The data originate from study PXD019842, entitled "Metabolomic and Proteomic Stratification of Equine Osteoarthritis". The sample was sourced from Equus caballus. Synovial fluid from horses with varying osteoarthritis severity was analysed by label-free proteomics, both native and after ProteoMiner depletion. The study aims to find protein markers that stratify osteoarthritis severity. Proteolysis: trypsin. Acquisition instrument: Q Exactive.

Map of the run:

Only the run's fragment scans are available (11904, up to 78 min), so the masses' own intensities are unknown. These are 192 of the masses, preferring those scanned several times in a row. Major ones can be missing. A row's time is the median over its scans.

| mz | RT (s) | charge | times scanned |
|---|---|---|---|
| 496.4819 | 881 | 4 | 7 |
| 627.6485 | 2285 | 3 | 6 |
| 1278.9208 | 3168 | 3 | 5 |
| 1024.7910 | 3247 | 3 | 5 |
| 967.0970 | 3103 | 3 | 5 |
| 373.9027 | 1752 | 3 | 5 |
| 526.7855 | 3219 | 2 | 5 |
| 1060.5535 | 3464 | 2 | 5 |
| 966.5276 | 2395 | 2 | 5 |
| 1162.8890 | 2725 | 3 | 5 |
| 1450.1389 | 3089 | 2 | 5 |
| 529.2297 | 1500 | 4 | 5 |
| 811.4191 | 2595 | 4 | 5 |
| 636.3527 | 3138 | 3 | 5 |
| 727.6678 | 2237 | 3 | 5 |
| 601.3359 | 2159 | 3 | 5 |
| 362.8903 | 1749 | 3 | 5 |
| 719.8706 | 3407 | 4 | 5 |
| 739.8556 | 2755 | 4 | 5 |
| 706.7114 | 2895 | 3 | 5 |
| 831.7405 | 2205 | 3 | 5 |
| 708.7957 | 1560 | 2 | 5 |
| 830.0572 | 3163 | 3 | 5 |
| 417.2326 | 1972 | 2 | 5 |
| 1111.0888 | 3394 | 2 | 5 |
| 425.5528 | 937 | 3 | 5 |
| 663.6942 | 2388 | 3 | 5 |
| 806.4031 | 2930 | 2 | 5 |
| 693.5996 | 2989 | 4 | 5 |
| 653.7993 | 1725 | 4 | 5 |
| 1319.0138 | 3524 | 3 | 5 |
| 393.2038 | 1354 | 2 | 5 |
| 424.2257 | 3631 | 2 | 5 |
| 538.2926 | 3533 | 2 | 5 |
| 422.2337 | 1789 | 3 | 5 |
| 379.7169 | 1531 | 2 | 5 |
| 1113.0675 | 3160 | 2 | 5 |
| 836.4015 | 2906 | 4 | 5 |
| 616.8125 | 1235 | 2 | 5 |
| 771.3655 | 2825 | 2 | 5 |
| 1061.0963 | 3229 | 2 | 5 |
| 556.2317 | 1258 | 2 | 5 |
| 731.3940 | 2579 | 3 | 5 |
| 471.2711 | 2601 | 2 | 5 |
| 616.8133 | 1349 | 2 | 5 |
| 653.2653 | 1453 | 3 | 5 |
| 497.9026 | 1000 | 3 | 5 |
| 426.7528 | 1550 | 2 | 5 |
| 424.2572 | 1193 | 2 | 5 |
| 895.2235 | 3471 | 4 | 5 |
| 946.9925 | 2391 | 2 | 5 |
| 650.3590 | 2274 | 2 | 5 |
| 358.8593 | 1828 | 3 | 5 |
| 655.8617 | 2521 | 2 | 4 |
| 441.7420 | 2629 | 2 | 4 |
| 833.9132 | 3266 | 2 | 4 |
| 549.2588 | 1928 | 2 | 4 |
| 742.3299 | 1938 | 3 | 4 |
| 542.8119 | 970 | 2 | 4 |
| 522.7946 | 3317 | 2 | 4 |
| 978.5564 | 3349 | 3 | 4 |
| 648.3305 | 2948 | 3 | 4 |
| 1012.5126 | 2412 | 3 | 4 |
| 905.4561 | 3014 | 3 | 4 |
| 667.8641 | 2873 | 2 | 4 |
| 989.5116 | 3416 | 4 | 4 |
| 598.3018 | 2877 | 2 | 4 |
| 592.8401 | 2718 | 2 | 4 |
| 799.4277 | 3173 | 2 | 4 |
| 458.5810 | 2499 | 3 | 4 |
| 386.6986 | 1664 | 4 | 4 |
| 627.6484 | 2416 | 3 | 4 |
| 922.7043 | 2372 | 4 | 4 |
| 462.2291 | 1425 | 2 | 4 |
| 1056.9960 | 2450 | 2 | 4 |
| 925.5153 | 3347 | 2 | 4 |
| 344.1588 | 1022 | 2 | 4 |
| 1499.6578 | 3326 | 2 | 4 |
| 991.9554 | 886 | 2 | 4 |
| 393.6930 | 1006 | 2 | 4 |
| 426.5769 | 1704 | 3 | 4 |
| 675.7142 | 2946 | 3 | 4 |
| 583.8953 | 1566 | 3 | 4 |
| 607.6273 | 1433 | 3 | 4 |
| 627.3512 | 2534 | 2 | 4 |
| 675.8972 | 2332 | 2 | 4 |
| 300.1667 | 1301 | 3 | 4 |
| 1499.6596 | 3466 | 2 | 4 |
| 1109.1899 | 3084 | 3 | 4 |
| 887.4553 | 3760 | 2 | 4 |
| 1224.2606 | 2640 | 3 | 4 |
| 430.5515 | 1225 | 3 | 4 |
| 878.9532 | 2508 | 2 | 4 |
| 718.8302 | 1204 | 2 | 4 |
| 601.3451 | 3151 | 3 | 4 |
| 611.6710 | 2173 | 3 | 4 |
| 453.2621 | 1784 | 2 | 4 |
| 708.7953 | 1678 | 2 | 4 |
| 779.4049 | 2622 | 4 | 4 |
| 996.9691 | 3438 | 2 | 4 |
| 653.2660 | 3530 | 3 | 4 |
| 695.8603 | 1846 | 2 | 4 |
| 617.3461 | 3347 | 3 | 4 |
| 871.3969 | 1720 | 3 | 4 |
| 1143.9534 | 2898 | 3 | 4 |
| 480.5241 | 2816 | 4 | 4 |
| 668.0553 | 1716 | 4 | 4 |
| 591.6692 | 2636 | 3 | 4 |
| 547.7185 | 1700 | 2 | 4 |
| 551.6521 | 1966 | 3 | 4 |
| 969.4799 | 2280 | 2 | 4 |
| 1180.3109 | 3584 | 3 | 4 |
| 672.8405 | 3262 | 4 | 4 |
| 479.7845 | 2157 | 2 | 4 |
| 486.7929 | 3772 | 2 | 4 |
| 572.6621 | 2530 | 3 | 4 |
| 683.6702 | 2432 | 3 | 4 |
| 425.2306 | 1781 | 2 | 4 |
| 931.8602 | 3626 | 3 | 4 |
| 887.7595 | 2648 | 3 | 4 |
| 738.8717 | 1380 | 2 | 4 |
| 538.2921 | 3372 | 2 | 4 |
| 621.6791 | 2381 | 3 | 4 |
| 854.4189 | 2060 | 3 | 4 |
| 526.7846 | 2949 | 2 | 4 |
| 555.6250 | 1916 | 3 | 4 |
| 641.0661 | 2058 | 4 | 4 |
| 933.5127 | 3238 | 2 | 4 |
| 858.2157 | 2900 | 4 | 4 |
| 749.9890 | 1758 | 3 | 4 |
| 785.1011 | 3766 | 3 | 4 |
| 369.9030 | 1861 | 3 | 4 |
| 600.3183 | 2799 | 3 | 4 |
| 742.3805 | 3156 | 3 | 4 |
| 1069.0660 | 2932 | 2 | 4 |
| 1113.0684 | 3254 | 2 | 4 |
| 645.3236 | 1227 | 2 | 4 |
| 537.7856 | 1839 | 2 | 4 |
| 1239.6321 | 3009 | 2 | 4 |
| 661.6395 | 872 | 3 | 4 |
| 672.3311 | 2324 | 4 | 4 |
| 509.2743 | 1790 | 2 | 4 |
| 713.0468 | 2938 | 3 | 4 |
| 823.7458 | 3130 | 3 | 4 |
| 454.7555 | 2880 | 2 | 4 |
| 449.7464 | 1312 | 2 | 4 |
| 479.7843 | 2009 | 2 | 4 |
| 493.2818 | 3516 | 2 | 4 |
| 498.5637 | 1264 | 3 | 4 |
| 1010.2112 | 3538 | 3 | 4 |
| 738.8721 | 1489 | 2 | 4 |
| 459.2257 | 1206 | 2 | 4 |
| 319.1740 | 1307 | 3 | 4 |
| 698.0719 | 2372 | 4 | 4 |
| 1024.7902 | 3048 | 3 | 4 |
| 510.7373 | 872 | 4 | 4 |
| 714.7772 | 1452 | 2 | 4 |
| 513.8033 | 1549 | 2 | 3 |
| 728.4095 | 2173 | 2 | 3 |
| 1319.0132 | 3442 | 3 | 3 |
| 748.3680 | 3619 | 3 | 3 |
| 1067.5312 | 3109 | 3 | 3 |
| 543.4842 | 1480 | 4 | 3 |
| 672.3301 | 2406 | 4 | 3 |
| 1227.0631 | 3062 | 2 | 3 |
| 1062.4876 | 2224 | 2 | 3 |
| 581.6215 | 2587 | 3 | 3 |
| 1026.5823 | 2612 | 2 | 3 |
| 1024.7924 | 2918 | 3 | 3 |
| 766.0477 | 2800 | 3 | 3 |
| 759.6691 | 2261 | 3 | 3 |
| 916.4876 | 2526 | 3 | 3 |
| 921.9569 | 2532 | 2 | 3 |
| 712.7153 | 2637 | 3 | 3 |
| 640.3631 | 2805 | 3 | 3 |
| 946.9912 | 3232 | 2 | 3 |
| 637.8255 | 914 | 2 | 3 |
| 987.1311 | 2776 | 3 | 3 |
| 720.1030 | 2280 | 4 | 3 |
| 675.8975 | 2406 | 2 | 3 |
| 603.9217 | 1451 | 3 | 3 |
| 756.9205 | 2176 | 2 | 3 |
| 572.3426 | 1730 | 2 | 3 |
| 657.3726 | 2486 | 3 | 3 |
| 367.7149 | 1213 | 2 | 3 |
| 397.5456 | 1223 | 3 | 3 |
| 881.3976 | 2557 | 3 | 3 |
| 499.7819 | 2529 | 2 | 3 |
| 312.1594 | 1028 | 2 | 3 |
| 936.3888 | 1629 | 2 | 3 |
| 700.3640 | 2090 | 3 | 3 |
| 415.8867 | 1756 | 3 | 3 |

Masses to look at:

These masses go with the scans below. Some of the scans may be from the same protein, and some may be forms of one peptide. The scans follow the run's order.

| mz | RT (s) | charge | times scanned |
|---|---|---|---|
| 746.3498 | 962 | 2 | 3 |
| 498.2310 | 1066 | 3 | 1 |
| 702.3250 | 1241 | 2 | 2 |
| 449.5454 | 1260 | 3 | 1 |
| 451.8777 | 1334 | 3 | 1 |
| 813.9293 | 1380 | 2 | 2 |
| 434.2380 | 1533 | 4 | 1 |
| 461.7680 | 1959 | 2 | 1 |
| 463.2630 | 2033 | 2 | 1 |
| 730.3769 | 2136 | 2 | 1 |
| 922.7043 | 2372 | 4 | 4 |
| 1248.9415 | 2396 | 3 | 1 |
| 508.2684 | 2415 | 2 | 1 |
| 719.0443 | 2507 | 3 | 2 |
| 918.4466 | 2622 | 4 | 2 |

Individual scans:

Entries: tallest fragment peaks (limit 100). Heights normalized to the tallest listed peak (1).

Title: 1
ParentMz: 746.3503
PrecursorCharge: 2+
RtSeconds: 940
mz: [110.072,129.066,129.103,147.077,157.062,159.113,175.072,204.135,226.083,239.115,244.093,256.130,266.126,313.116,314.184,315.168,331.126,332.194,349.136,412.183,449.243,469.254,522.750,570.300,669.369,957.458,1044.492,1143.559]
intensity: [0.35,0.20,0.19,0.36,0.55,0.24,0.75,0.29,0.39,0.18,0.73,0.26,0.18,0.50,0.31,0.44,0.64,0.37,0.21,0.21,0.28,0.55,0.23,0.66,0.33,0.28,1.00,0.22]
Marked peaks:
110.072: immonium H
129.103: y1-18
147.077: a2
157.062: b2-18
175.072: b2
204.135: y2
239.115: int(TH)
244.093: b3-18
266.126: int(HQ)
314.184: y3-18
315.168: y3-17
331.126: b4-18
332.194: y3
349.136: b4
469.254: y4
522.750: y9^2
570.300: y5
669.369: y6
957.458: y8
1044.492: y9
1143.559: y10
Call: SSSSVSC[+57.0215]QVTHQGK 99%

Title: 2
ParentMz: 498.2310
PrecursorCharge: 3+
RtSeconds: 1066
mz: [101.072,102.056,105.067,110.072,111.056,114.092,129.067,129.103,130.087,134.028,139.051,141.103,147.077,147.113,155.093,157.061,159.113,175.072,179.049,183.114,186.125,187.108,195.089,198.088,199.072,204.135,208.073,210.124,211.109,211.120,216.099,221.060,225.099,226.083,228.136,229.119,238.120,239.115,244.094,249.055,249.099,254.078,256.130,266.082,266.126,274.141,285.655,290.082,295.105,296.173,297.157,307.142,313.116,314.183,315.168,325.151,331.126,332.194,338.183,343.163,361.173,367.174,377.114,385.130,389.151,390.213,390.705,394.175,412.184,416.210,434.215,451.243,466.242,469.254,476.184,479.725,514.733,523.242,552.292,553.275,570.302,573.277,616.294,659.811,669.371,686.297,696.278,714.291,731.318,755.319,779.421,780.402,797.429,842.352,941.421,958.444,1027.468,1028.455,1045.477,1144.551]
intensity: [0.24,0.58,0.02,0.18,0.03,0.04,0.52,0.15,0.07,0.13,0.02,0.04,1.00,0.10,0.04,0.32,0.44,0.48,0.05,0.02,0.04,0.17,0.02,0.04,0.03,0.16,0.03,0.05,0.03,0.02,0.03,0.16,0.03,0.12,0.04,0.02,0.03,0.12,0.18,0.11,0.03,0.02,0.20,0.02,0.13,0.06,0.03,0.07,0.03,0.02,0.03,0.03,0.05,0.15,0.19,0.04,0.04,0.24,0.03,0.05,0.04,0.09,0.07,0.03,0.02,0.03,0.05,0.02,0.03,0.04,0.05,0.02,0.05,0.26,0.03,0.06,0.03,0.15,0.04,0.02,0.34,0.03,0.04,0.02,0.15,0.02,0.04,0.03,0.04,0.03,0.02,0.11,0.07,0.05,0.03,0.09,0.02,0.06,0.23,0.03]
Against scan 1, this peptide measures about 0.99 Da heavier. Recurring here: that scan's b2, y2, y3, y4, y5 and y6. Moved by the same mass, divided by the ion's charge: that scan's y8 to 958.444, y9 to 1045.477, y9^2 to 523.242, y10 to 1144.551.
Marked peaks:
101.072: immonium Q
110.072: immonium H
129.103: y1-18
130.087: y1-17
147.077: a2
147.113: y1
157.061: b2-18
175.072: b2
186.125: y2-18
187.108: y2-17
204.135: y2
211.120: int(TH-28)
229.119: int(Q[+0.9840]V)
239.115: int(TH)
244.094: b3-18
256.130: int(SSV-18)
266.126: int(HQ)
274.141: int(SSV)
285.655: y5^2
290.082: int(C[+57.0215]Q[+0.9840])
314.183: y3-18
315.168: y3-17
331.126: b4-18
332.194: y3
338.183: int(VTH)
361.173: int(SSSV)
367.174: int(THQ)
377.114: int(SC[+57.0215]Q[+0.9840])
389.151: int(C[+57.0215]Q[+0.9840]V)
390.705: y7-18^2
451.243: y4-18
466.242: int(VTHQ)
469.254: y4
476.184: int(VSC[+57.0215]Q[+0.9840])
479.725: y8^2
514.733: y9-17^2
523.242: y9^2
552.292: y5-18
553.275: y5-17
570.302: y5
616.294: y11^2
659.811: y12^2
669.371: y6
780.402: y7-18
941.421: y8-17
958.444: y8
1027.468: y9-18
1028.455: y9-17
1045.477: y9
1144.551: y10
Call: SSSSVSC[+57.0215]Q[+0.9840]VTHQGK 99%

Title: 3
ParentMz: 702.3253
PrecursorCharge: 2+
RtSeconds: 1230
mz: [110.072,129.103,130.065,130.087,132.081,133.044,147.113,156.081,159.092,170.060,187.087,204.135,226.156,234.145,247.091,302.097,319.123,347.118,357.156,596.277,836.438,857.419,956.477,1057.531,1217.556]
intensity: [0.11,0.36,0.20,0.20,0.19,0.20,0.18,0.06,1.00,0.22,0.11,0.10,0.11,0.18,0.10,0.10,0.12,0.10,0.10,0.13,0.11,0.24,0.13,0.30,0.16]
Marked peaks:
110.072: immonium H
129.103: y1-18
130.087: y1-17
133.044: immonium C(cam)
147.113: y1
159.092: immonium W
234.145: y2
319.123: a2
347.118: b2
857.419: y7
956.477: y8
1057.531: y9
1217.556: y10
Call: WC[+57.0215]TVSNH[+57.0215]EVSK 55% / WC[+57.0215]TVSNHE[+57.0215]VSK 15% / none of these 30%
The peaks do not settle the modification site.

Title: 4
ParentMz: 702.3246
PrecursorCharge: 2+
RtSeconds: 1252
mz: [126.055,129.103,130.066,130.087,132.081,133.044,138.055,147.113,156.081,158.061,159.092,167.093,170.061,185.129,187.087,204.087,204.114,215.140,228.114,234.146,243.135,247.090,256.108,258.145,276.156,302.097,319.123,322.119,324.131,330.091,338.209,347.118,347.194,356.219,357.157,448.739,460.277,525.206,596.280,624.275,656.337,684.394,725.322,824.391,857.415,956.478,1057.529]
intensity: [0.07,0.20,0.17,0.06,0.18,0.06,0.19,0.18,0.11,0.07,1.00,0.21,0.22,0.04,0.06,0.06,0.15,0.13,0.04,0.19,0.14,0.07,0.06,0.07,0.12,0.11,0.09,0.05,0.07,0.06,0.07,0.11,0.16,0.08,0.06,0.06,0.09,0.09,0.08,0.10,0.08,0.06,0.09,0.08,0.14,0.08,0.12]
Marked peaks:
129.103: y1-18
130.087: y1-17
133.044: immonium C(cam)
147.113: y1
159.092: immonium W
234.146: y2
319.123: a2
347.118: b2
525.206: int(SNH[+57.0215]E)
656.337: y5
857.415: y7
956.478: y8
1057.529: y9
Call: WC[+57.0215]TVSNH[+57.0215]EVSK 55% / WC[+57.0215]TVSNHE[+57.0215]VSK 20% / none of these 25%
The peaks do not settle the modification site.

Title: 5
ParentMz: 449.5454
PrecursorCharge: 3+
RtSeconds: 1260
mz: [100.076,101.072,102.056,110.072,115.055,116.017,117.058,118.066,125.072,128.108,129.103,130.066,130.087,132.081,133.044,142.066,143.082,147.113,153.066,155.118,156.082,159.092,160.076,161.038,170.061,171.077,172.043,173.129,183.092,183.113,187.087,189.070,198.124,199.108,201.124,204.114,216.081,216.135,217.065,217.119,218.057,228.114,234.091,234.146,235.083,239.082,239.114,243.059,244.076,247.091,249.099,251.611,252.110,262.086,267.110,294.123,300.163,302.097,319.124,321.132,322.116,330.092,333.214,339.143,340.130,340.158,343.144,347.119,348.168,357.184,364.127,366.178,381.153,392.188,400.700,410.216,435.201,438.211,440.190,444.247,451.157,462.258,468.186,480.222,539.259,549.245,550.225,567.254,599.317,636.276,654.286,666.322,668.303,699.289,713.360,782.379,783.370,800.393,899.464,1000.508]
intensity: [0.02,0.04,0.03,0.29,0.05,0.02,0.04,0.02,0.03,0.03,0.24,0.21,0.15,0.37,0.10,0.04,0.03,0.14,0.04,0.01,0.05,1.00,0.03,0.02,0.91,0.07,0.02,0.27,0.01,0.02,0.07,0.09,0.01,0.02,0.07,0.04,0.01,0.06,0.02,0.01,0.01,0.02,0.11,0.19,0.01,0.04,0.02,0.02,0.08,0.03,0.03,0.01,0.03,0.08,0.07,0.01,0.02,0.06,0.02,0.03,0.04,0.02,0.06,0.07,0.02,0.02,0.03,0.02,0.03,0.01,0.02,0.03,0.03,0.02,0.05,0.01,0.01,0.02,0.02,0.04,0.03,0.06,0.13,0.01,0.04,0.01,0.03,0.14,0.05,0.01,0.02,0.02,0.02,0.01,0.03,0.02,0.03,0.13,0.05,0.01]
Marked peaks:
102.056: immonium E
110.072: immonium H
129.103: y1-18
130.087: y1-17
133.044: immonium C(cam)
147.113: y1
159.092: immonium W
216.135: y2-18
217.119: y2-17
234.146: y2
300.163: y5^2
319.124: a2
321.132: int(SNH-18)
333.214: y3
339.143: int(SNH)
347.119: b2
348.168: int(HEV-18)
357.184: y6^2
366.178: int(HEV)
381.153: int(NHE)
392.188: y7-17^2
400.700: y7^2
438.211: int(VSNH)
444.247: y4-18
462.258: y4
468.186: int(SNHE)
480.222: int(NHEV)
599.317: y5
713.360: y6
782.379: y7-18
783.370: y7-17
800.393: y7
899.464: y8
1000.508: y9
Call: WC[+57.0215]TVSNHEVSK 99%

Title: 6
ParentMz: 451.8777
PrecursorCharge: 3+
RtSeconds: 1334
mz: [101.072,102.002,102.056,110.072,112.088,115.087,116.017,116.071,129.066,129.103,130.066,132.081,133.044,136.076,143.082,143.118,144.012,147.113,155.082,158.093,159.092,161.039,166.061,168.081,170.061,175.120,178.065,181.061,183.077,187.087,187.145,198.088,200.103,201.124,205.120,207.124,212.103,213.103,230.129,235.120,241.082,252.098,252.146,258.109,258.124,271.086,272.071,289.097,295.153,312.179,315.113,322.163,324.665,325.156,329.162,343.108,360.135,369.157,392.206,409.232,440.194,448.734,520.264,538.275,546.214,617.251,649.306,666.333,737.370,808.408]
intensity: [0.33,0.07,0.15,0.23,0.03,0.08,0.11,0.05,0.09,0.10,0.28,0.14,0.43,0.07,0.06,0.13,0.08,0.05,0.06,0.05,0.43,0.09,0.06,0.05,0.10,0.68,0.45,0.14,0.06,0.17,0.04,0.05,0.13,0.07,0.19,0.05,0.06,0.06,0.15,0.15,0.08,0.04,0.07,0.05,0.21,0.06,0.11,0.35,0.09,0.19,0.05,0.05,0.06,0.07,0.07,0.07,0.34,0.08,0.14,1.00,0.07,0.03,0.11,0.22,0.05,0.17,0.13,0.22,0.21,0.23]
Marked peaks:
101.072: immonium Q
102.056: immonium E
110.072: immonium H
112.088: immonium R-17
115.087: int(AA-28)
133.044: a1
143.082: int(AA)
158.093: y1-17
159.092: immonium W
175.120: y1
200.103: int(QA)
205.120: y3^2
207.124: int(PH-28)
230.129: int(AW-28)
235.120: int(PH)
258.109: int(QE)
258.124: int(AW)
271.086: b2-18
272.071: b2-17
289.097: b2
295.153: y2-17
312.179: y2
324.665: y5-18^2
325.156: y5-17^2
329.162: int(AWA)
343.108: b3-17
360.135: b3
392.206: y3-17
409.232: y3
520.264: y4-18
538.275: y4
546.214: b4
617.251: b5
649.306: y5-17
666.333: y5
737.370: y6
808.408: y7
Call: C[+57.0215]QAWAAQEPHR 99%

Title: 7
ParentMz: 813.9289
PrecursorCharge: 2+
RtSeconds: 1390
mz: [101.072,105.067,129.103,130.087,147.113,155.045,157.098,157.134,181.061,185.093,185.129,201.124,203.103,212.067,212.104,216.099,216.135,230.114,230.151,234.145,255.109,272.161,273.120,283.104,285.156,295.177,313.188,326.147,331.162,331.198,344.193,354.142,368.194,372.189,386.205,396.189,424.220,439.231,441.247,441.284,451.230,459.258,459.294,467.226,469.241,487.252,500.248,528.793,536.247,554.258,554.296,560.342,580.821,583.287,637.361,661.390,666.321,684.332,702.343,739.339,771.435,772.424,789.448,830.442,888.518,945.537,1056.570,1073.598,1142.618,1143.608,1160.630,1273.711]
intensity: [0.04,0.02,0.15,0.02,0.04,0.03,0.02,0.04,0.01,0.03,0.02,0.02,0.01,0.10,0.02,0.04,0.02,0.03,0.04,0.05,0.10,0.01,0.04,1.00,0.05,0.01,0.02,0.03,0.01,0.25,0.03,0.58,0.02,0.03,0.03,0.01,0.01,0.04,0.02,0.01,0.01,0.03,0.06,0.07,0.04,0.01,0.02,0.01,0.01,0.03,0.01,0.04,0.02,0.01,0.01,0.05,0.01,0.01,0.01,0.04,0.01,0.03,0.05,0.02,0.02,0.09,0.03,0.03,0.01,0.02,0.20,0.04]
Marked peaks:
101.072: immonium Q
129.103: y1-18
130.087: y1-17
147.113: y1
155.045: b2
157.098: int(GV)
157.134: int(AI-28)
185.093: int(PS)
185.129: int(AI)
201.124: int(IS)
203.103: int(TT)
212.067: b3
212.104: int(QT-18)
216.099: int(SQ)
216.135: y2-18
230.114: int(QT)
230.151: int(TK)
234.145: y2
255.109: a4
272.161: int(AIS)
273.120: int(SQG)
283.104: b4
285.156: int(QGV)
313.188: y3-18
326.147: a5
331.162: int(QTT)
331.198: y3
354.142: b5
372.189: int(SQGV)
386.205: int(ISQG)
439.231: a6
441.284: y4-18
459.258: int(QTTK)
459.294: y4
467.226: b6
528.793: y10-17^2
536.247: b7-18
554.258: b7
560.342: y5
580.821: y11^2
637.361: y12^2
661.390: y6
739.339: b9
771.435: y7-18
772.424: y7-17
789.448: y7
888.518: y8
945.537: y9
1056.570: y10-17
1073.598: y10
1142.618: y11-18
1143.608: y11-17
1160.630: y11
1273.711: y12
Call: GN[-17.0265]GAAISQGVQTTKPSK 70% / none of these 30%

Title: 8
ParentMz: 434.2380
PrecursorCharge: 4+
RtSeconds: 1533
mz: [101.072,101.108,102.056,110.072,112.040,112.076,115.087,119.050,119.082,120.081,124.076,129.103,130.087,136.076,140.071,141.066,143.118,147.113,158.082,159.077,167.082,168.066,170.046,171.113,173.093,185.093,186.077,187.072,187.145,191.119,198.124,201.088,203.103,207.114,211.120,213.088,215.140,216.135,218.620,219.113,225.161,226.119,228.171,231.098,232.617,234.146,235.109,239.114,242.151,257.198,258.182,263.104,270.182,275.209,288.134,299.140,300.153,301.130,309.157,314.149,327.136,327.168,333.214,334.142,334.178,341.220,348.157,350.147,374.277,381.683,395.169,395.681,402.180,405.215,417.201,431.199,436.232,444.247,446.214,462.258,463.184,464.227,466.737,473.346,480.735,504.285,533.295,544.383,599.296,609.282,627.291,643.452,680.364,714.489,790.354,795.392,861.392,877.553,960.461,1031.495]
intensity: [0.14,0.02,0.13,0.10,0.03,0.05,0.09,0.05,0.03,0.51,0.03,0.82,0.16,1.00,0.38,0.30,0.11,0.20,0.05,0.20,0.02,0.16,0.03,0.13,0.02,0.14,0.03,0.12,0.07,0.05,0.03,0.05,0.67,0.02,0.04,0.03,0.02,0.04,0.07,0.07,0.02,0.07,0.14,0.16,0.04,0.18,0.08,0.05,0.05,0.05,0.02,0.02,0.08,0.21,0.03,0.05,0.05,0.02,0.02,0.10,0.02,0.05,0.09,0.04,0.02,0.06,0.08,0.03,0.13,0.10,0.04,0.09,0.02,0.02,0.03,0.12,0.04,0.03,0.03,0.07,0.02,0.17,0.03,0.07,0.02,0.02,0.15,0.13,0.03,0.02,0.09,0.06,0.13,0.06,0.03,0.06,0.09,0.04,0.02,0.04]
Marked peaks:
101.072: immonium Q
101.108: immonium K
102.056: immonium E
110.072: immonium H
129.103: y1-18
130.087: y1-17
136.076: immonium Y
147.113: y1
203.103: a2
213.088: b2-18
231.098: b2
242.151: int(AVA)
257.198: y2-18
258.182: y2-17
270.182: int(VAV)
275.209: y2
300.153: a3
309.157: int(PQT-18)
327.168: int(PQT)
334.178: int(YAV)
341.220: int(AVAV)
374.277: y3
402.180: int(THY)
405.215: int(YAVA)
464.227: int(PQTH)
473.346: y4
544.383: y5
627.291: int(PQTHY)
643.452: y6
714.489: y7
790.354: int(PQTHYY)
877.553: y8
Call: TEPQTHYYAVAVVKK 99%
Probably mixed in: ADFAEVSK/2 at m/z 433.72, with b2 187.072, y2 234.146, y3 333.214, b3 334.142, y4 462.258, y5 533.295, y6 680.364, y7 795.392

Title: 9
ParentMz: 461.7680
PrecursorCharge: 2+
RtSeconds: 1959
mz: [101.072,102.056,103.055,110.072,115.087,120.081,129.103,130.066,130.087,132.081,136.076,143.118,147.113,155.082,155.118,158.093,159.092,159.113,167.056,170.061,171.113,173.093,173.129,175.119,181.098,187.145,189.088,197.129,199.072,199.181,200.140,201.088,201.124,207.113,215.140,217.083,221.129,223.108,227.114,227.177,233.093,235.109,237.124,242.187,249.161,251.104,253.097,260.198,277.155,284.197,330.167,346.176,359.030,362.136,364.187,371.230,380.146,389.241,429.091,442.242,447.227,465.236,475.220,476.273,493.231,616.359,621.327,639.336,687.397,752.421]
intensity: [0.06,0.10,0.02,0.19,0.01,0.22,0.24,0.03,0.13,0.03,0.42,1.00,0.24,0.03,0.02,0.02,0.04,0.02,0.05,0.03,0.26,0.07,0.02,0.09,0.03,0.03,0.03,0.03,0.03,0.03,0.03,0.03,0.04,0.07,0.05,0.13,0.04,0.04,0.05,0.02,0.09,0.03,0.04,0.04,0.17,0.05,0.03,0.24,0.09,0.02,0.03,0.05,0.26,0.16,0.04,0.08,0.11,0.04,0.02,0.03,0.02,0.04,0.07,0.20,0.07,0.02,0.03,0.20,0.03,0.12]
Marked peaks:
102.056: immonium E
129.103: y1-18
130.087: y1-17
136.076: immonium Y
143.118: a2
147.113: y1
171.113: b2
189.088: int(SE-28)
199.072: int(SE-18)
199.181: int(LL-28)
217.083: int(SE)
223.108: int(YS-28)
227.177: int(LL)
233.093: int(YS-18)
242.187: y2-18
249.161: int(LY-28)
251.104: int(YS)
260.198: y2
277.155: int(LY)
284.197: b3
330.167: int(SEI)
346.176: int(LYS-18)
362.136: int(YSE-18)
364.187: int(LYS)
371.230: y3-18
380.146: int(YSE)
389.241: y3
476.273: y4
493.231: int(LYSE)
621.327: y5-18
639.336: y5
752.421: y6
Call: GLLYSEIK 99%

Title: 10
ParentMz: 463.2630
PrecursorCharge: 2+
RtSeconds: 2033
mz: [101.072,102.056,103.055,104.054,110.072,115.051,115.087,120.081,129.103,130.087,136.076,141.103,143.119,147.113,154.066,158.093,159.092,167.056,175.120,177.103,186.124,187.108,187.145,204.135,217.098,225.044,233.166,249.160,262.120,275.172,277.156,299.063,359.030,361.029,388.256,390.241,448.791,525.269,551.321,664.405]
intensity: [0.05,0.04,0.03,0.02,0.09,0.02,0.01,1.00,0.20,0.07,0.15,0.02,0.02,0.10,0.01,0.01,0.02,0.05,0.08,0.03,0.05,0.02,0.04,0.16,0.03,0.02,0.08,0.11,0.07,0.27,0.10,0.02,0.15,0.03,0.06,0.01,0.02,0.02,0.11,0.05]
Marked peaks:
115.051: b2
120.081: immonium F
129.103: y1-18
130.087: y1-17
136.076: immonium Y
147.113: y1
186.124: y2-18
187.108: y2-17
204.135: y2
249.160: int(IY-28)
262.120: b3
275.172: y3
277.156: int(IY)
388.256: y4
390.241: int(IYI)
551.321: y5
664.405: y6
Call: GGFIYIAGK 99%

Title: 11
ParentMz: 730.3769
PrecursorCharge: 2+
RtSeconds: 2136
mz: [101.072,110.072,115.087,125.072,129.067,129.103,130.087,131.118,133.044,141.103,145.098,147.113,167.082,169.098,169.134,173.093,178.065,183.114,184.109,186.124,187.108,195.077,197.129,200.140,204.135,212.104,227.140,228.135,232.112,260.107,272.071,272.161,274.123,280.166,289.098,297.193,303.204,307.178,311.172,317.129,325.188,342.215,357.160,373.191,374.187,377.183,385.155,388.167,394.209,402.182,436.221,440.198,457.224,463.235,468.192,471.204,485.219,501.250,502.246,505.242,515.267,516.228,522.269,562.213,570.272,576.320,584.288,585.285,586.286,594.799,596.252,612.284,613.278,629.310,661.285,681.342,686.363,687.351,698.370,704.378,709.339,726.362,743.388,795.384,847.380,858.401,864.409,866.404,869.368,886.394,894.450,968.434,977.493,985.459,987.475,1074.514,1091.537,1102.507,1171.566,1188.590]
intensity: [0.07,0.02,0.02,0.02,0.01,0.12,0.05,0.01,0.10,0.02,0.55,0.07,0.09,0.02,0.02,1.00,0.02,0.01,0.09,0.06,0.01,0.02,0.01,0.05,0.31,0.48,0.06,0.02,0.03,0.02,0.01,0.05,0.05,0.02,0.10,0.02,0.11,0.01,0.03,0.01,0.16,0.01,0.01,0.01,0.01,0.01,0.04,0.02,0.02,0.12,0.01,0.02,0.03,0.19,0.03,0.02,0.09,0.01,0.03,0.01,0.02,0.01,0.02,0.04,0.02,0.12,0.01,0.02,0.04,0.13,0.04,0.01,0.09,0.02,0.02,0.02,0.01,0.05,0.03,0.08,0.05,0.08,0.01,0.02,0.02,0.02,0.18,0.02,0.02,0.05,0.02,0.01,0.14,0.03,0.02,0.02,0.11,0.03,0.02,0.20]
Marked peaks:
101.072: immonium Q
129.103: y1-18
130.087: y1-17
133.044: immonium C(cam)
145.098: a2
147.113: y1
169.134: int(VP-28)
173.093: b2
184.109: int(PN-28)
186.124: y2-18
187.108: y2-17
197.129: int(VP)
200.140: int(NL-28)
204.135: y2
212.104: int(PN)
228.135: int(NL)
232.112: int(C[+57.0215]V-28)
260.107: int(C[+57.0215]V)
272.161: b3
274.123: int(LC[+57.0215])
289.098: int(C[+57.0215]Q)
303.204: y3
311.172: int(VPN)
317.129: int(C[+57.0215]VG)
325.188: int(PNL)
373.191: int(LC[+57.0215]V)
388.167: int(NLC[+57.0215])
402.182: int(LC[+57.0215]Q)
463.235: y4
485.219: int(PNLC[+57.0215])
501.250: int(QLC[+57.0215]V)
515.267: int(LC[+57.0215]QL)
516.228: int(NLC[+57.0215]Q)
562.213: int(C[+57.0215]QLC[+57.0215])
576.320: y5
586.286: y10-17^2
594.799: y10^2
613.278: int(PNLC[+57.0215]Q)
687.351: y6-17
704.378: y6
726.362: int(PNLC[+57.0215]QL)
847.380: y7-17
864.409: y7
977.493: y8
1074.514: y9-17
1091.537: y9
1171.566: y10-17
1188.590: y10
Call: TAVPNLC[+57.0215]QLC[+57.0215]VGK 99%

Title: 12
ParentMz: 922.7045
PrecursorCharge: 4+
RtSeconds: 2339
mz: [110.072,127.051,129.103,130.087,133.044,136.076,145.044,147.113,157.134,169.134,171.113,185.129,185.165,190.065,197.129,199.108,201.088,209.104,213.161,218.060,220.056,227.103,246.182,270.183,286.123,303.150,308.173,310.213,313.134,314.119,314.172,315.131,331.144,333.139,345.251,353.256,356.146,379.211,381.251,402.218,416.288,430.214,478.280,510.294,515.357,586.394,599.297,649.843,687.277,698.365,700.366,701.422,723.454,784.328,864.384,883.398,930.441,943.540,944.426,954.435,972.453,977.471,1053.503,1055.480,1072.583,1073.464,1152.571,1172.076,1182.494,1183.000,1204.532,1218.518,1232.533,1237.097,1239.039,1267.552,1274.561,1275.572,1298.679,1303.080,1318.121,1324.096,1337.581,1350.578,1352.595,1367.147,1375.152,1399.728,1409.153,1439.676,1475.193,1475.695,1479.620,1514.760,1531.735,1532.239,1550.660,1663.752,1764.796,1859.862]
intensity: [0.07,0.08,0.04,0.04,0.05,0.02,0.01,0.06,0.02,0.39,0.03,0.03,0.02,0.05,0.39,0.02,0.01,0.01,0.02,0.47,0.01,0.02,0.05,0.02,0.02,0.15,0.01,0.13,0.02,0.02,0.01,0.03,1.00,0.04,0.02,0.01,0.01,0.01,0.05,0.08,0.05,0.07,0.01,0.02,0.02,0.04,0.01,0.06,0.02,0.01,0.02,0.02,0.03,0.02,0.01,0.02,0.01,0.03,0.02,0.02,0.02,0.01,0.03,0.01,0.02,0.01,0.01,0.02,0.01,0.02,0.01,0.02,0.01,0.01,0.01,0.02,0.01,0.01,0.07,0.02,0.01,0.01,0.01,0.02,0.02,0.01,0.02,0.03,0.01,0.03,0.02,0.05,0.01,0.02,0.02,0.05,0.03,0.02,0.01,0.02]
Marked peaks:
110.072: immonium H
129.103: y1-18
130.087: y1-17
133.044: a1
136.076: immonium Y
147.113: y1
157.134: int(LA-28)
169.134: int(VP-28)
171.113: int(GL)
185.129: int(LA)
185.165: int(LV-28)
190.065: a2
197.129: int(VP)
199.108: int(TP)
201.088: int(AE)
209.104: int(HA)
213.161: int(LV)
218.060: b2
227.103: int(PE)
246.182: y2
270.183: int(GLV)
303.150: a3
308.173: int(HAV)
310.213: int(LVP)
313.134: b3-18
314.172: int(LAE)
315.131: int(AEN)
331.144: b3
345.251: y3
356.146: int(PEE)
379.211: int(HAVA)
381.251: int(PVLA)
402.218: a4
416.288: y4
430.214: b4
510.294: int(PVLAE)
515.357: y5
586.394: y6
649.843: y12^2
700.366: y13^2
723.454: y7
943.540: y9
1072.583: y10
1172.076: y22^2
1298.679: y12
1318.121: y24^2
1375.152: y25^2
1399.728: y13
1439.676: y26^2
1475.193: y27^2
1475.695: y27^2+i
1514.760: y14
1531.735: y28^2
1532.239: y28^2+i
1663.752: b31-17^2
Call: C[+57.0215]GLVPVLAENYETRPGSAC[+57.0215]VDTPEEGYHAVAVVK 99%

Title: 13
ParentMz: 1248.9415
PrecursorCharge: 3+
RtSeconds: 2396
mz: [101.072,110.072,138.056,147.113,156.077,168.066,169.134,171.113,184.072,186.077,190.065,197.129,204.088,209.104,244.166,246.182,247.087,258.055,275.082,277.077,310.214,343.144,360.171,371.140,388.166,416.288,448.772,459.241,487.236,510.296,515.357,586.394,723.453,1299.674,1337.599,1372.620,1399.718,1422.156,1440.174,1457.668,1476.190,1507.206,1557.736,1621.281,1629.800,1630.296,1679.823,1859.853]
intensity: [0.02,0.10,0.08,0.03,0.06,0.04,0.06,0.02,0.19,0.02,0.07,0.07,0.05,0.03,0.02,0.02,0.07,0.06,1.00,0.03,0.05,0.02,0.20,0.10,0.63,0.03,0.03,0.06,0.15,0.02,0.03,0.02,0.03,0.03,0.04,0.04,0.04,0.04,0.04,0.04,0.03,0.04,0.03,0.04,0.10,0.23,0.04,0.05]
Marked peaks:
110.072: immonium H
147.113: y1
169.134: int(VP-28)
171.113: int(GL)
190.065: a1
197.129: int(VP)
209.104: int(HA)
246.182: y2
247.087: a2
275.082: b2
310.214: int(LVP)
360.171: a3
388.166: b3
416.288: y4
459.241: a4
487.236: b4
510.296: int(PVLAE)
515.357: y5
586.394: y6
723.453: y7
1399.718: y13
1621.281: y30-17^2
1629.800: y30^2
1630.296: y30^2+i
Call: [+57.0215]-C[+57.0215]GLVPVLAENYETRPGSAC[+57.0215]VDTPEEGYHAVAVVK 40% / none of these 60%

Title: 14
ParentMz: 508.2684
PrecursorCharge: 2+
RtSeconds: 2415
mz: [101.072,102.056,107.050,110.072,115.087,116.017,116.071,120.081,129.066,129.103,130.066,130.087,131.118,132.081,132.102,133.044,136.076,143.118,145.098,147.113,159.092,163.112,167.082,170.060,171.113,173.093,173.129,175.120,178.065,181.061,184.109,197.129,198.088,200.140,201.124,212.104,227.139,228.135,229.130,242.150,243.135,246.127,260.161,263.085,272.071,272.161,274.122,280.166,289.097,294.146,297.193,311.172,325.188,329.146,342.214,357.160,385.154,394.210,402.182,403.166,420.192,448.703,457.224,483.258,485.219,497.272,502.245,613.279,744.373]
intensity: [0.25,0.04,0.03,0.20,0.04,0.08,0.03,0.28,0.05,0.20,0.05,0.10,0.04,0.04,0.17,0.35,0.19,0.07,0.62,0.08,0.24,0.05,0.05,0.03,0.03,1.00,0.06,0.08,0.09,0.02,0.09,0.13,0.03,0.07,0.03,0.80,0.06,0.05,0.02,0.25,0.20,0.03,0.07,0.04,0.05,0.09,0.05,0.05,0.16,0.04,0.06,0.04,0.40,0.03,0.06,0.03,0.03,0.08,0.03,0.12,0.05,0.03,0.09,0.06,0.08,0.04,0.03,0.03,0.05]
Against scan 11, the neutral mass is about 444.22 Da lighter. Recurring here: scan 11's b2 and b3. Moved by the same mass: that scan's y5 to 132.102 (y1 here), y6 to 260.161 (y2 here), y7 to 420.192 (y3 here), y10 to 744.373 (y6 here).
Marked peaks:
101.072: immonium Q
132.102: y1
133.044: immonium C(cam)
145.098: a2
173.093: b2
242.150: y2-18
243.135: y2-17
260.161: y2
272.161: b3
311.172: int(VPN)
325.188: int(PNL)
402.182: y3-18
403.166: y3-17
420.192: y3
483.258: b5
485.219: int(PNLC[+57.0215])
613.279: int(PNLC[+57.0215]Q)
744.373: y6
Call: TAVPNLC[+57.0215]QL 99%

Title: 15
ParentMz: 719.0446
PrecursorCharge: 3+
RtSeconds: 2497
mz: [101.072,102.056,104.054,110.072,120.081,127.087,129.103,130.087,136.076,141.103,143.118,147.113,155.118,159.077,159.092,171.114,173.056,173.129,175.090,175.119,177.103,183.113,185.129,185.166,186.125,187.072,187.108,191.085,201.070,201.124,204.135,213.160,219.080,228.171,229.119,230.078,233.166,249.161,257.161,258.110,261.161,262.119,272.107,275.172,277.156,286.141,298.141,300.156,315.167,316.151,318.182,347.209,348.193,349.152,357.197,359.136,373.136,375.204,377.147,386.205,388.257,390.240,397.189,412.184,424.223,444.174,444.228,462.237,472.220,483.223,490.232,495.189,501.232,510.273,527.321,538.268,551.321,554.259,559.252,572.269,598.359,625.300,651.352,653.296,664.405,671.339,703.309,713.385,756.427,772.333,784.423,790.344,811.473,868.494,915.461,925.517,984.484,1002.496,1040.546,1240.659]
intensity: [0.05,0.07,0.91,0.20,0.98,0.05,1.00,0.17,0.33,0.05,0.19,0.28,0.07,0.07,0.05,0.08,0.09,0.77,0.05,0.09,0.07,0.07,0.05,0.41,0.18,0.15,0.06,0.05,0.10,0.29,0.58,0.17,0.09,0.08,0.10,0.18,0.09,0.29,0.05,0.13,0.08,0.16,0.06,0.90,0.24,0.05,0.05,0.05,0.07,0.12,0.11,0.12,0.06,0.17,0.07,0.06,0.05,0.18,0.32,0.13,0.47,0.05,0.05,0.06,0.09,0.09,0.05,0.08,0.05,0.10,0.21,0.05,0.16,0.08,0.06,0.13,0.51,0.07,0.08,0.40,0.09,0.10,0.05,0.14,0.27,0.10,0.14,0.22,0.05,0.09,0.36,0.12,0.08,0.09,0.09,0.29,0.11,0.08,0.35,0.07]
Against scan 10, the neutral mass is about 1229.60 Da heavier. The peaks in common include scan 10's y1, y2, y3, y4, y5 and y6.
Marked peaks:
102.056: immonium E
104.054: immonium M
120.081: immonium F
129.103: y1-18
130.087: y1-17
136.076: immonium Y
147.113: y1
159.077: int(GE-28)
173.056: int(DG)
173.129: int(SL-28)
183.113: int(SL-18)
185.129: int(IA)
185.166: a2
186.125: y2-18
187.072: int(GE)
187.108: y2-17
191.085: int(MS-28)
201.070: int(MS-18)
201.124: int(SL)
204.135: y2
213.160: b2
219.080: int(MS)
228.171: int(VK)
229.119: int(LD)
230.078: int(DGG)
233.166: int(FI-28)
249.161: int(IY-28)
257.161: y3-18
258.110: int(GEA)
261.161: int(FI)
262.119: int(GGF)
275.172: y3
277.156: int(IY)
286.141: int(LDG)
298.141: int(SLD-18)
315.167: int(KGE)
316.151: int(SLD)
318.182: int(GFI)
348.193: b7-18^2
357.197: b7^2
373.136: int(GEAD)
375.204: int(GGFI)
377.147: int(DGGF)
386.205: int(KGEA)
388.257: y4
390.240: int(IYI)
424.223: int(FIY)
527.321: b5
551.321: y5
598.359: b6
664.405: y6
713.385: b7
756.427: a8
784.423: b8
811.473: y7
868.494: y8
915.461: b9
925.517: y9
984.484: b10-18
1002.496: b10
1040.546: y10
1240.659: y12
Call: IVKGEADAMSLDGGFIYIAGK 99%

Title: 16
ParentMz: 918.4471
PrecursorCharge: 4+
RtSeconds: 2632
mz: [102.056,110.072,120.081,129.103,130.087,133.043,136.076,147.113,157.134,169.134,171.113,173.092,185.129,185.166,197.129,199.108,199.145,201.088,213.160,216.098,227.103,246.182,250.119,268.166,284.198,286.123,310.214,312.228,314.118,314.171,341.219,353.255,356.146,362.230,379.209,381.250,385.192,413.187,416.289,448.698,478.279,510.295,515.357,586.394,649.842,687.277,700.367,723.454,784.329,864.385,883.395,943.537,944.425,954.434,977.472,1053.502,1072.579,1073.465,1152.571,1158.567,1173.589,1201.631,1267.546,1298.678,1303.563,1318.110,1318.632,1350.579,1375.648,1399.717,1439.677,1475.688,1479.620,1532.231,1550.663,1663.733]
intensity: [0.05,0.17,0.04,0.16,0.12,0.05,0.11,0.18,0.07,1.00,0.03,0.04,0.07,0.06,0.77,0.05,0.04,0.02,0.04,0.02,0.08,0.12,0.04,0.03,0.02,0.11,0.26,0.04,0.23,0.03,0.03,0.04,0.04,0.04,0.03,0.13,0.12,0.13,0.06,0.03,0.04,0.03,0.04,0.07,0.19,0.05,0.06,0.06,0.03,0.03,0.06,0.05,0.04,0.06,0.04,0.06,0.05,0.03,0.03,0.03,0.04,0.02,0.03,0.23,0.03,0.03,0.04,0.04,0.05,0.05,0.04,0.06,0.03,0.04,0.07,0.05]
Marked peaks:
102.056: immonium E
110.072: immonium H
129.103: y1-18
130.087: y1-17
133.043: immonium C(cam)
136.076: immonium Y
147.113: y1
216.098: int(GSA)
246.182: y2
284.198: int(VLA)
286.123: a3
310.214: int(LVP)
314.118: b3
314.171: int(LAE)
341.219: int(AVAV)
356.146: int(PEE)
362.230: y7^2
379.209: int(HAVA)
381.250: int(PVLA)
385.192: a4
413.187: b4
416.289: y4
510.295: int(PVLAE)
515.357: y5
586.394: y6
649.842: y12^2
700.367: y13^2
723.454: y7
943.537: y9
1072.579: y10
1201.631: y11
1298.678: y12
1399.717: y13
1439.677: y26^2
Call: C[+39.9949]GLVPVLAENYETRPGSAC[+57.0215]VDTPEEGYHAVAVVK 40% / none of these 60%

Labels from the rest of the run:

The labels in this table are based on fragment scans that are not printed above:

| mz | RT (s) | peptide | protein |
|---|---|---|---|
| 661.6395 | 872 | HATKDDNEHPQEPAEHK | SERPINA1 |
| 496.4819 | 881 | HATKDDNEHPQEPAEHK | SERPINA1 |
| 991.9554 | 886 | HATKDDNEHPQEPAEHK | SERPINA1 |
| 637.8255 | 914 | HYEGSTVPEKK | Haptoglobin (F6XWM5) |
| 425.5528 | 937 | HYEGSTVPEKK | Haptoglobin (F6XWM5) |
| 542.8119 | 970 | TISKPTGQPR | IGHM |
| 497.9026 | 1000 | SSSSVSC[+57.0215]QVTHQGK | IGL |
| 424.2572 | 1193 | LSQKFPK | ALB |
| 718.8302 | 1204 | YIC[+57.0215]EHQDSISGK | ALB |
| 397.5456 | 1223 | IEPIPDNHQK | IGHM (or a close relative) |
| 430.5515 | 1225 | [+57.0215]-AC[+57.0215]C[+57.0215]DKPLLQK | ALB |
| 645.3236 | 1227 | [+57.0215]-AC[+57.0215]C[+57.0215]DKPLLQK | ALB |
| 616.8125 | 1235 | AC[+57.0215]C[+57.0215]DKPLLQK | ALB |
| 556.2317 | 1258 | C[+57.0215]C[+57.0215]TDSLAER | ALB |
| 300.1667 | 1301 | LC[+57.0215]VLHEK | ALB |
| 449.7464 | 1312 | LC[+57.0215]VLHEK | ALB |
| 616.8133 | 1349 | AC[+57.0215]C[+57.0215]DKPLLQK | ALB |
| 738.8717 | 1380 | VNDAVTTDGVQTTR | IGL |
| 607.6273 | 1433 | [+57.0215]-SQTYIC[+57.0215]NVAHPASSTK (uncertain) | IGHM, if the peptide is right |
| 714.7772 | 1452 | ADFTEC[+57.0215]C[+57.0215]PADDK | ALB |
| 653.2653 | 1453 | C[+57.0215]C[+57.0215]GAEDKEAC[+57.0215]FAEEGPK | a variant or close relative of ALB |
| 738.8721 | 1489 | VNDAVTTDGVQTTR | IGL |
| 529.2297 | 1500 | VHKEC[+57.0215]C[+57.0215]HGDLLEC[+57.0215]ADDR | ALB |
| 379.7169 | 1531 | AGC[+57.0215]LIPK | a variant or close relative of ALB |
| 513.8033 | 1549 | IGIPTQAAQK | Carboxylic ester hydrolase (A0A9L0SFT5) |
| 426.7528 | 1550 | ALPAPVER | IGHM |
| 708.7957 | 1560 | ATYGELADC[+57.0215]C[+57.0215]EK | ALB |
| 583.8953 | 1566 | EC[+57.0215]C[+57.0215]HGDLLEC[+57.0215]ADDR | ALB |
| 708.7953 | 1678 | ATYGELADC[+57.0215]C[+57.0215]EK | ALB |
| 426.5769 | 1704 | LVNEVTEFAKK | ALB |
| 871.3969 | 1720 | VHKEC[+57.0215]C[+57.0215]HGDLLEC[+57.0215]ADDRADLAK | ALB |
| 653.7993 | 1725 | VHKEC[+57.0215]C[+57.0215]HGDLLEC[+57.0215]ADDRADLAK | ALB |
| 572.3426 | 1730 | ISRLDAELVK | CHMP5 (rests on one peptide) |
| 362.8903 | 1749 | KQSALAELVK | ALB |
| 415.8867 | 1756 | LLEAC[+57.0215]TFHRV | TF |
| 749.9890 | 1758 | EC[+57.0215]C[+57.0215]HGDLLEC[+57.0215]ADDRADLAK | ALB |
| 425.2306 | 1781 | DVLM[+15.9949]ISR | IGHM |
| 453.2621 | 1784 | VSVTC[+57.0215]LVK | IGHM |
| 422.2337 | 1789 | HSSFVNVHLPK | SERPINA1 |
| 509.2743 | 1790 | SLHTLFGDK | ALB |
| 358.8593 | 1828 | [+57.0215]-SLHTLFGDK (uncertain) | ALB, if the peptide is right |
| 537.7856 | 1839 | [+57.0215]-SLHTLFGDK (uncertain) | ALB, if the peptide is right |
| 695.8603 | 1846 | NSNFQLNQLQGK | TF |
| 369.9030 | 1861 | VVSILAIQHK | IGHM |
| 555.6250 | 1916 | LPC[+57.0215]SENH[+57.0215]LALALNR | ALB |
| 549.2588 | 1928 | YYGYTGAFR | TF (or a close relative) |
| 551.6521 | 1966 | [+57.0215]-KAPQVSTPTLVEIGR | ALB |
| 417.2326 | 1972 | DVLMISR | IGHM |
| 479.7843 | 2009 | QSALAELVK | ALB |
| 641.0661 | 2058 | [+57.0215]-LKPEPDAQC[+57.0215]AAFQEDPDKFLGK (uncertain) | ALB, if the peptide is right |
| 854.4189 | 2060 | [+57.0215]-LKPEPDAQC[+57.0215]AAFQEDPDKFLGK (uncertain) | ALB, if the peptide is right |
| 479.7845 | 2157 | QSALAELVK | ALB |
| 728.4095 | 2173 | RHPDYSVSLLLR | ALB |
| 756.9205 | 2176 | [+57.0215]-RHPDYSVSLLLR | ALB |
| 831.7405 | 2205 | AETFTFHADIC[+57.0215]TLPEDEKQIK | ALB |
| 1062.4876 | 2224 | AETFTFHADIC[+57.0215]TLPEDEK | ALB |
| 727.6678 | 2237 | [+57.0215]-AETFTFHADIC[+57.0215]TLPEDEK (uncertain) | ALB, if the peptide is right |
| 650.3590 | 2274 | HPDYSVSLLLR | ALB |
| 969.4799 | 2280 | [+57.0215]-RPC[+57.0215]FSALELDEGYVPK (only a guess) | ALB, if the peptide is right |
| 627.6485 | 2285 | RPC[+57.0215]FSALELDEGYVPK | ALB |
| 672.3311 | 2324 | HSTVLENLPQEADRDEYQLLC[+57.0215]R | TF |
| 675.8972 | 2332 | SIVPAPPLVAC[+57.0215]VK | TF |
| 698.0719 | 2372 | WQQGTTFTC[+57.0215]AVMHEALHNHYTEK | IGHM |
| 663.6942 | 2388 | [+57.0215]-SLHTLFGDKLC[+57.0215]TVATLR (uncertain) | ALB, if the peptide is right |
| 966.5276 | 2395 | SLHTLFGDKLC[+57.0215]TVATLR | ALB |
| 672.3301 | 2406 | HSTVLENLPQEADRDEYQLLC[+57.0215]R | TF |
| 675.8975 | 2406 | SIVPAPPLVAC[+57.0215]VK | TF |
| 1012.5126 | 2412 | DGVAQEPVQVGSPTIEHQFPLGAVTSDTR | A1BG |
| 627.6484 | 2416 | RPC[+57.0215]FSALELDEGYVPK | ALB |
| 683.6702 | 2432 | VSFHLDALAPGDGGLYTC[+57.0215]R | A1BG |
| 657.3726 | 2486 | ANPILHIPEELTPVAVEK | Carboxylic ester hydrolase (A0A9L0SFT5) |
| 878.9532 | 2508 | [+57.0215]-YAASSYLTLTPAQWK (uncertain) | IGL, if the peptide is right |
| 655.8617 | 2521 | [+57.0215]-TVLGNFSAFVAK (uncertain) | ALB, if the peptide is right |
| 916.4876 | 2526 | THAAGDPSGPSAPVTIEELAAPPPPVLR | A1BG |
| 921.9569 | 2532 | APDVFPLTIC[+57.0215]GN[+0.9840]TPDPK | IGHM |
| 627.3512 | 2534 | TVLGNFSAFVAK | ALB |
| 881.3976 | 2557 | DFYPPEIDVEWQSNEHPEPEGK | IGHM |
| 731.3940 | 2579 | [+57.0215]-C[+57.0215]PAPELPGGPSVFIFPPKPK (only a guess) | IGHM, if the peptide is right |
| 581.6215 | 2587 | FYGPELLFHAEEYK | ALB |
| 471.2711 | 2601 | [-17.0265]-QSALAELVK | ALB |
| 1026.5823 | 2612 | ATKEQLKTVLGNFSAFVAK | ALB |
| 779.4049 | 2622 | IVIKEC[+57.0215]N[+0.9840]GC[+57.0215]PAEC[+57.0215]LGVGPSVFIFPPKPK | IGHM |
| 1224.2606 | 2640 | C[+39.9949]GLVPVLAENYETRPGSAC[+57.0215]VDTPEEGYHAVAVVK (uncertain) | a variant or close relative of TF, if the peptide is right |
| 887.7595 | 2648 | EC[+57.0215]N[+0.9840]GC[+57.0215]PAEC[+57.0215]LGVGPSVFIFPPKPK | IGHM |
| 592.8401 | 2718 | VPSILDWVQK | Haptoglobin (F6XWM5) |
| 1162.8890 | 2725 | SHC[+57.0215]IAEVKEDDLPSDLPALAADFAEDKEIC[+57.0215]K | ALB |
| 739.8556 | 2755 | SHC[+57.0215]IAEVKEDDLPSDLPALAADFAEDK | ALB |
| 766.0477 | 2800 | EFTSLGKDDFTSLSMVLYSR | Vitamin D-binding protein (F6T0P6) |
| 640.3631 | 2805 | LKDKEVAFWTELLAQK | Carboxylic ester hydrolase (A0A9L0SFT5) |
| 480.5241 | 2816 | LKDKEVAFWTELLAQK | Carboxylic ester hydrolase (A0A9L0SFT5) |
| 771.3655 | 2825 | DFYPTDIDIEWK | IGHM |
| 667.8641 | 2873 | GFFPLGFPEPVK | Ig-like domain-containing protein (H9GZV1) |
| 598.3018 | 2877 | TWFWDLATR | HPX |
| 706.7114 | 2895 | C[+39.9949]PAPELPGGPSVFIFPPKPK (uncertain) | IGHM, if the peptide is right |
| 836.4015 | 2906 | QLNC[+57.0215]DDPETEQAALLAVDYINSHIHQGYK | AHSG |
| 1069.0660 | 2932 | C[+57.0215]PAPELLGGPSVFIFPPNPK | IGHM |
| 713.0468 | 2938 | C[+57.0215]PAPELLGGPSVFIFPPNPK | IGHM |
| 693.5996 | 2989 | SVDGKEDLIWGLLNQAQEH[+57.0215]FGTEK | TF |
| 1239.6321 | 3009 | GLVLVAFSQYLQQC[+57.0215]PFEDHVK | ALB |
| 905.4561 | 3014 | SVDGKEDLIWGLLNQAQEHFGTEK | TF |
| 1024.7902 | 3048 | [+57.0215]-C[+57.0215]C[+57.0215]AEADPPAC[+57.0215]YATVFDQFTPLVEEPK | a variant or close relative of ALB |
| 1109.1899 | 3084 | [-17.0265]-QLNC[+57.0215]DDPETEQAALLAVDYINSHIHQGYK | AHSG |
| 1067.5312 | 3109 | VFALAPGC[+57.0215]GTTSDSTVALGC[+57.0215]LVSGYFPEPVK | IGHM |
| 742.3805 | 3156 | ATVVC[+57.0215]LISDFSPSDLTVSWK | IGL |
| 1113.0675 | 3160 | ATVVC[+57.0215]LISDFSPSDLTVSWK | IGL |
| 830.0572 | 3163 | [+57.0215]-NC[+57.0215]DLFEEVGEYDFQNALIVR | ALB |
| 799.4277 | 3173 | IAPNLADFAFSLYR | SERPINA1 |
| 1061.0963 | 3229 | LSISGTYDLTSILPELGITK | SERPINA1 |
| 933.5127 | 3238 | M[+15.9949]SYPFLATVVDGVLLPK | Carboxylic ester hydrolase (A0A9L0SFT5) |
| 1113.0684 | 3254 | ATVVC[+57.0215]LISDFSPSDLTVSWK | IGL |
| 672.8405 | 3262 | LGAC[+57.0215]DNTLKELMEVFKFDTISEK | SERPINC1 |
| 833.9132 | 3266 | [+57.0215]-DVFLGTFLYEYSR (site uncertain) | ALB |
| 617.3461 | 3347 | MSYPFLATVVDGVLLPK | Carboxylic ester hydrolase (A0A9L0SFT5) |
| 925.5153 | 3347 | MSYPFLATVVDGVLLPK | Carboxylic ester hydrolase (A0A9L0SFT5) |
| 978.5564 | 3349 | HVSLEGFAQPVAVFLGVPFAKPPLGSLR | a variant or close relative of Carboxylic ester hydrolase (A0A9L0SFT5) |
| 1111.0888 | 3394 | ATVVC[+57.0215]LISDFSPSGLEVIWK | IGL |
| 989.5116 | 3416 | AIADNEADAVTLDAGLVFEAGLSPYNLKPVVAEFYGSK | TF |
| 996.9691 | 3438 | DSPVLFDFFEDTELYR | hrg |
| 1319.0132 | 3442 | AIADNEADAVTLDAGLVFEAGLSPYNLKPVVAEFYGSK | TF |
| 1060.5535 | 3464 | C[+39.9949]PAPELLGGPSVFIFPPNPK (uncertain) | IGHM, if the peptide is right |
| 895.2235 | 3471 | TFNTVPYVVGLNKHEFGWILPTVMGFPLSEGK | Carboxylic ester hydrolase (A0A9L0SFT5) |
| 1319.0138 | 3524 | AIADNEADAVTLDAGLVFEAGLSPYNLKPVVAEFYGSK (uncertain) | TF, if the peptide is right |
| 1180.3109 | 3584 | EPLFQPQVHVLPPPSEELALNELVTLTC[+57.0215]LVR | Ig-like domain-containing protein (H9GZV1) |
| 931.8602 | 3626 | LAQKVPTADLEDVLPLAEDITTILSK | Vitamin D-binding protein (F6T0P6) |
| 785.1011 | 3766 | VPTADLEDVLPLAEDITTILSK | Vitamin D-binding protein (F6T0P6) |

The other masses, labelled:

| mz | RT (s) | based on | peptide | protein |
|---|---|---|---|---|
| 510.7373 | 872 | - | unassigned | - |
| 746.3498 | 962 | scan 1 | SSSSVSC[+57.0215]QVTHQGK | IGL |
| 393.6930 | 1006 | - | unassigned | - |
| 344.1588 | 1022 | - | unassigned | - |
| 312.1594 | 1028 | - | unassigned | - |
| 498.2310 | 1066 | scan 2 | SSSSVSC[+57.0215]Q[+0.9840]VTHQGK | IGL |
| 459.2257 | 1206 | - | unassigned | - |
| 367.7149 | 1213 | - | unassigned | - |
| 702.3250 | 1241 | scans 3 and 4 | WC[+57.0215]TVSNH[+57.0215]EVSK (uncertain) | TF, if the peptide is right |
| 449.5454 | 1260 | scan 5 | WC[+57.0215]TVSNHEVSK | TF |
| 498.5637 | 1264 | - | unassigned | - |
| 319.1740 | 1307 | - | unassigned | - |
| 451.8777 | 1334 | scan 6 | C[+57.0215]QAWAAQEPHR | PLG |
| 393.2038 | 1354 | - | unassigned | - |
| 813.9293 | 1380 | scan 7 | GN[-17.0265]GAAISQGVQTTKPSK (uncertain) | a variant or close relative of IGL, if the peptide is right |
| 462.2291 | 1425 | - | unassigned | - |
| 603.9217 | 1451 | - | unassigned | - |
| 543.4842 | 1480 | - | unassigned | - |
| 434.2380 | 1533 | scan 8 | TEPQTHYYAVAVVKK | TF |
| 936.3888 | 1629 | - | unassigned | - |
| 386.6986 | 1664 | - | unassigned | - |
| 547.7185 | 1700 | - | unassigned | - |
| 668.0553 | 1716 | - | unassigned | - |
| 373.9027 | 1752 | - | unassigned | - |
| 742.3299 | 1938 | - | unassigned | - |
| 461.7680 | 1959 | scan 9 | GLLYSEIK | TF |
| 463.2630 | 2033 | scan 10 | GGFIYIAGK | TF |
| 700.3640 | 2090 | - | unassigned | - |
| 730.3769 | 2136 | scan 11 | TAVPNLC[+57.0215]QLC[+57.0215]VGK | TF |
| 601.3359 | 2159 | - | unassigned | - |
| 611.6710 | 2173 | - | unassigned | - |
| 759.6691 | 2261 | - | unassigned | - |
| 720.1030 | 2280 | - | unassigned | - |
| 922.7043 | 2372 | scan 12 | C[+57.0215]GLVPVLAENYETRPGSAC[+57.0215]VDTPEEGYHAVAVVK | a variant or close relative of TF |
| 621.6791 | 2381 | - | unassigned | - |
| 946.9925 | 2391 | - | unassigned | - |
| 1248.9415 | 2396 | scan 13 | [+57.0215]-C[+57.0215]GLVPVLAENYETRPGSAC[+57.0215]VDTPEEGYHAVAVVK (only a guess) | a variant or close relative of TF, if the peptide is right |
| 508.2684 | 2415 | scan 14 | TAVPNLC[+57.0215]QL | TF |
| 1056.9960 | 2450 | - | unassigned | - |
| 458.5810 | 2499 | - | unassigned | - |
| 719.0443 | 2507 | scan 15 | IVKGEADAMSLDGGFIYIAGK | TF |
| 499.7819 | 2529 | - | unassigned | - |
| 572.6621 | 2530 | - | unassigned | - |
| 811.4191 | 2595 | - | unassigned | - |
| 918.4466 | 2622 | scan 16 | C[+39.9949]GLVPVLAENYETRPGSAC[+57.0215]VDTPEEGYHAVAVVK (only a guess) | a variant or close relative of TF, if the peptide is right |
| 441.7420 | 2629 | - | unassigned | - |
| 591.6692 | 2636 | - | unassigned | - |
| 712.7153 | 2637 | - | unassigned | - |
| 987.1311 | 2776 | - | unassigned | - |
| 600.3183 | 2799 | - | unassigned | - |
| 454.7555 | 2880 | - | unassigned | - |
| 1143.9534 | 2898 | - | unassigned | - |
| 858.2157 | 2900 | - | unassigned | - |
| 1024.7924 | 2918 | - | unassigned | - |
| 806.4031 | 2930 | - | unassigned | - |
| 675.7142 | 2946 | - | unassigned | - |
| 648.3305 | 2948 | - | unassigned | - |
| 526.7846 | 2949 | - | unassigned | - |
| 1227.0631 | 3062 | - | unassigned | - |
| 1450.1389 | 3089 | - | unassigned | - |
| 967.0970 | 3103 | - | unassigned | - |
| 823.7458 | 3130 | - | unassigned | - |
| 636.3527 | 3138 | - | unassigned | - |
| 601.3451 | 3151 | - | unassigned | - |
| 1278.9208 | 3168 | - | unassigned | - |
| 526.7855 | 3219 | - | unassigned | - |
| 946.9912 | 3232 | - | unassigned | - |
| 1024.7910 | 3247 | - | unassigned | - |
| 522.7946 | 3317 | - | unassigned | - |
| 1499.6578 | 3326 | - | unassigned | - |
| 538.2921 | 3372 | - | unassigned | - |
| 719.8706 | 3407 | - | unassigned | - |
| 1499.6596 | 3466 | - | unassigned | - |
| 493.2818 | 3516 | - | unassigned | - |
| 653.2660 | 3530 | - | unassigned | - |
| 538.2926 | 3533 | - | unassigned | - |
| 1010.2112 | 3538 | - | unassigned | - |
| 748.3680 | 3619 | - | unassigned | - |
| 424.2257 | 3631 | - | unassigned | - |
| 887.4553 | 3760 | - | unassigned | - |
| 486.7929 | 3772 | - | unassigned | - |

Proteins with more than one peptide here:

- Scans 5, 8, 9, 10, 11, 12, 14 and 15: 8 peptides of Serotransferrin (TF, P27425) or of its close relatives. Scans 3, 4, 13 and 16 may belong here too.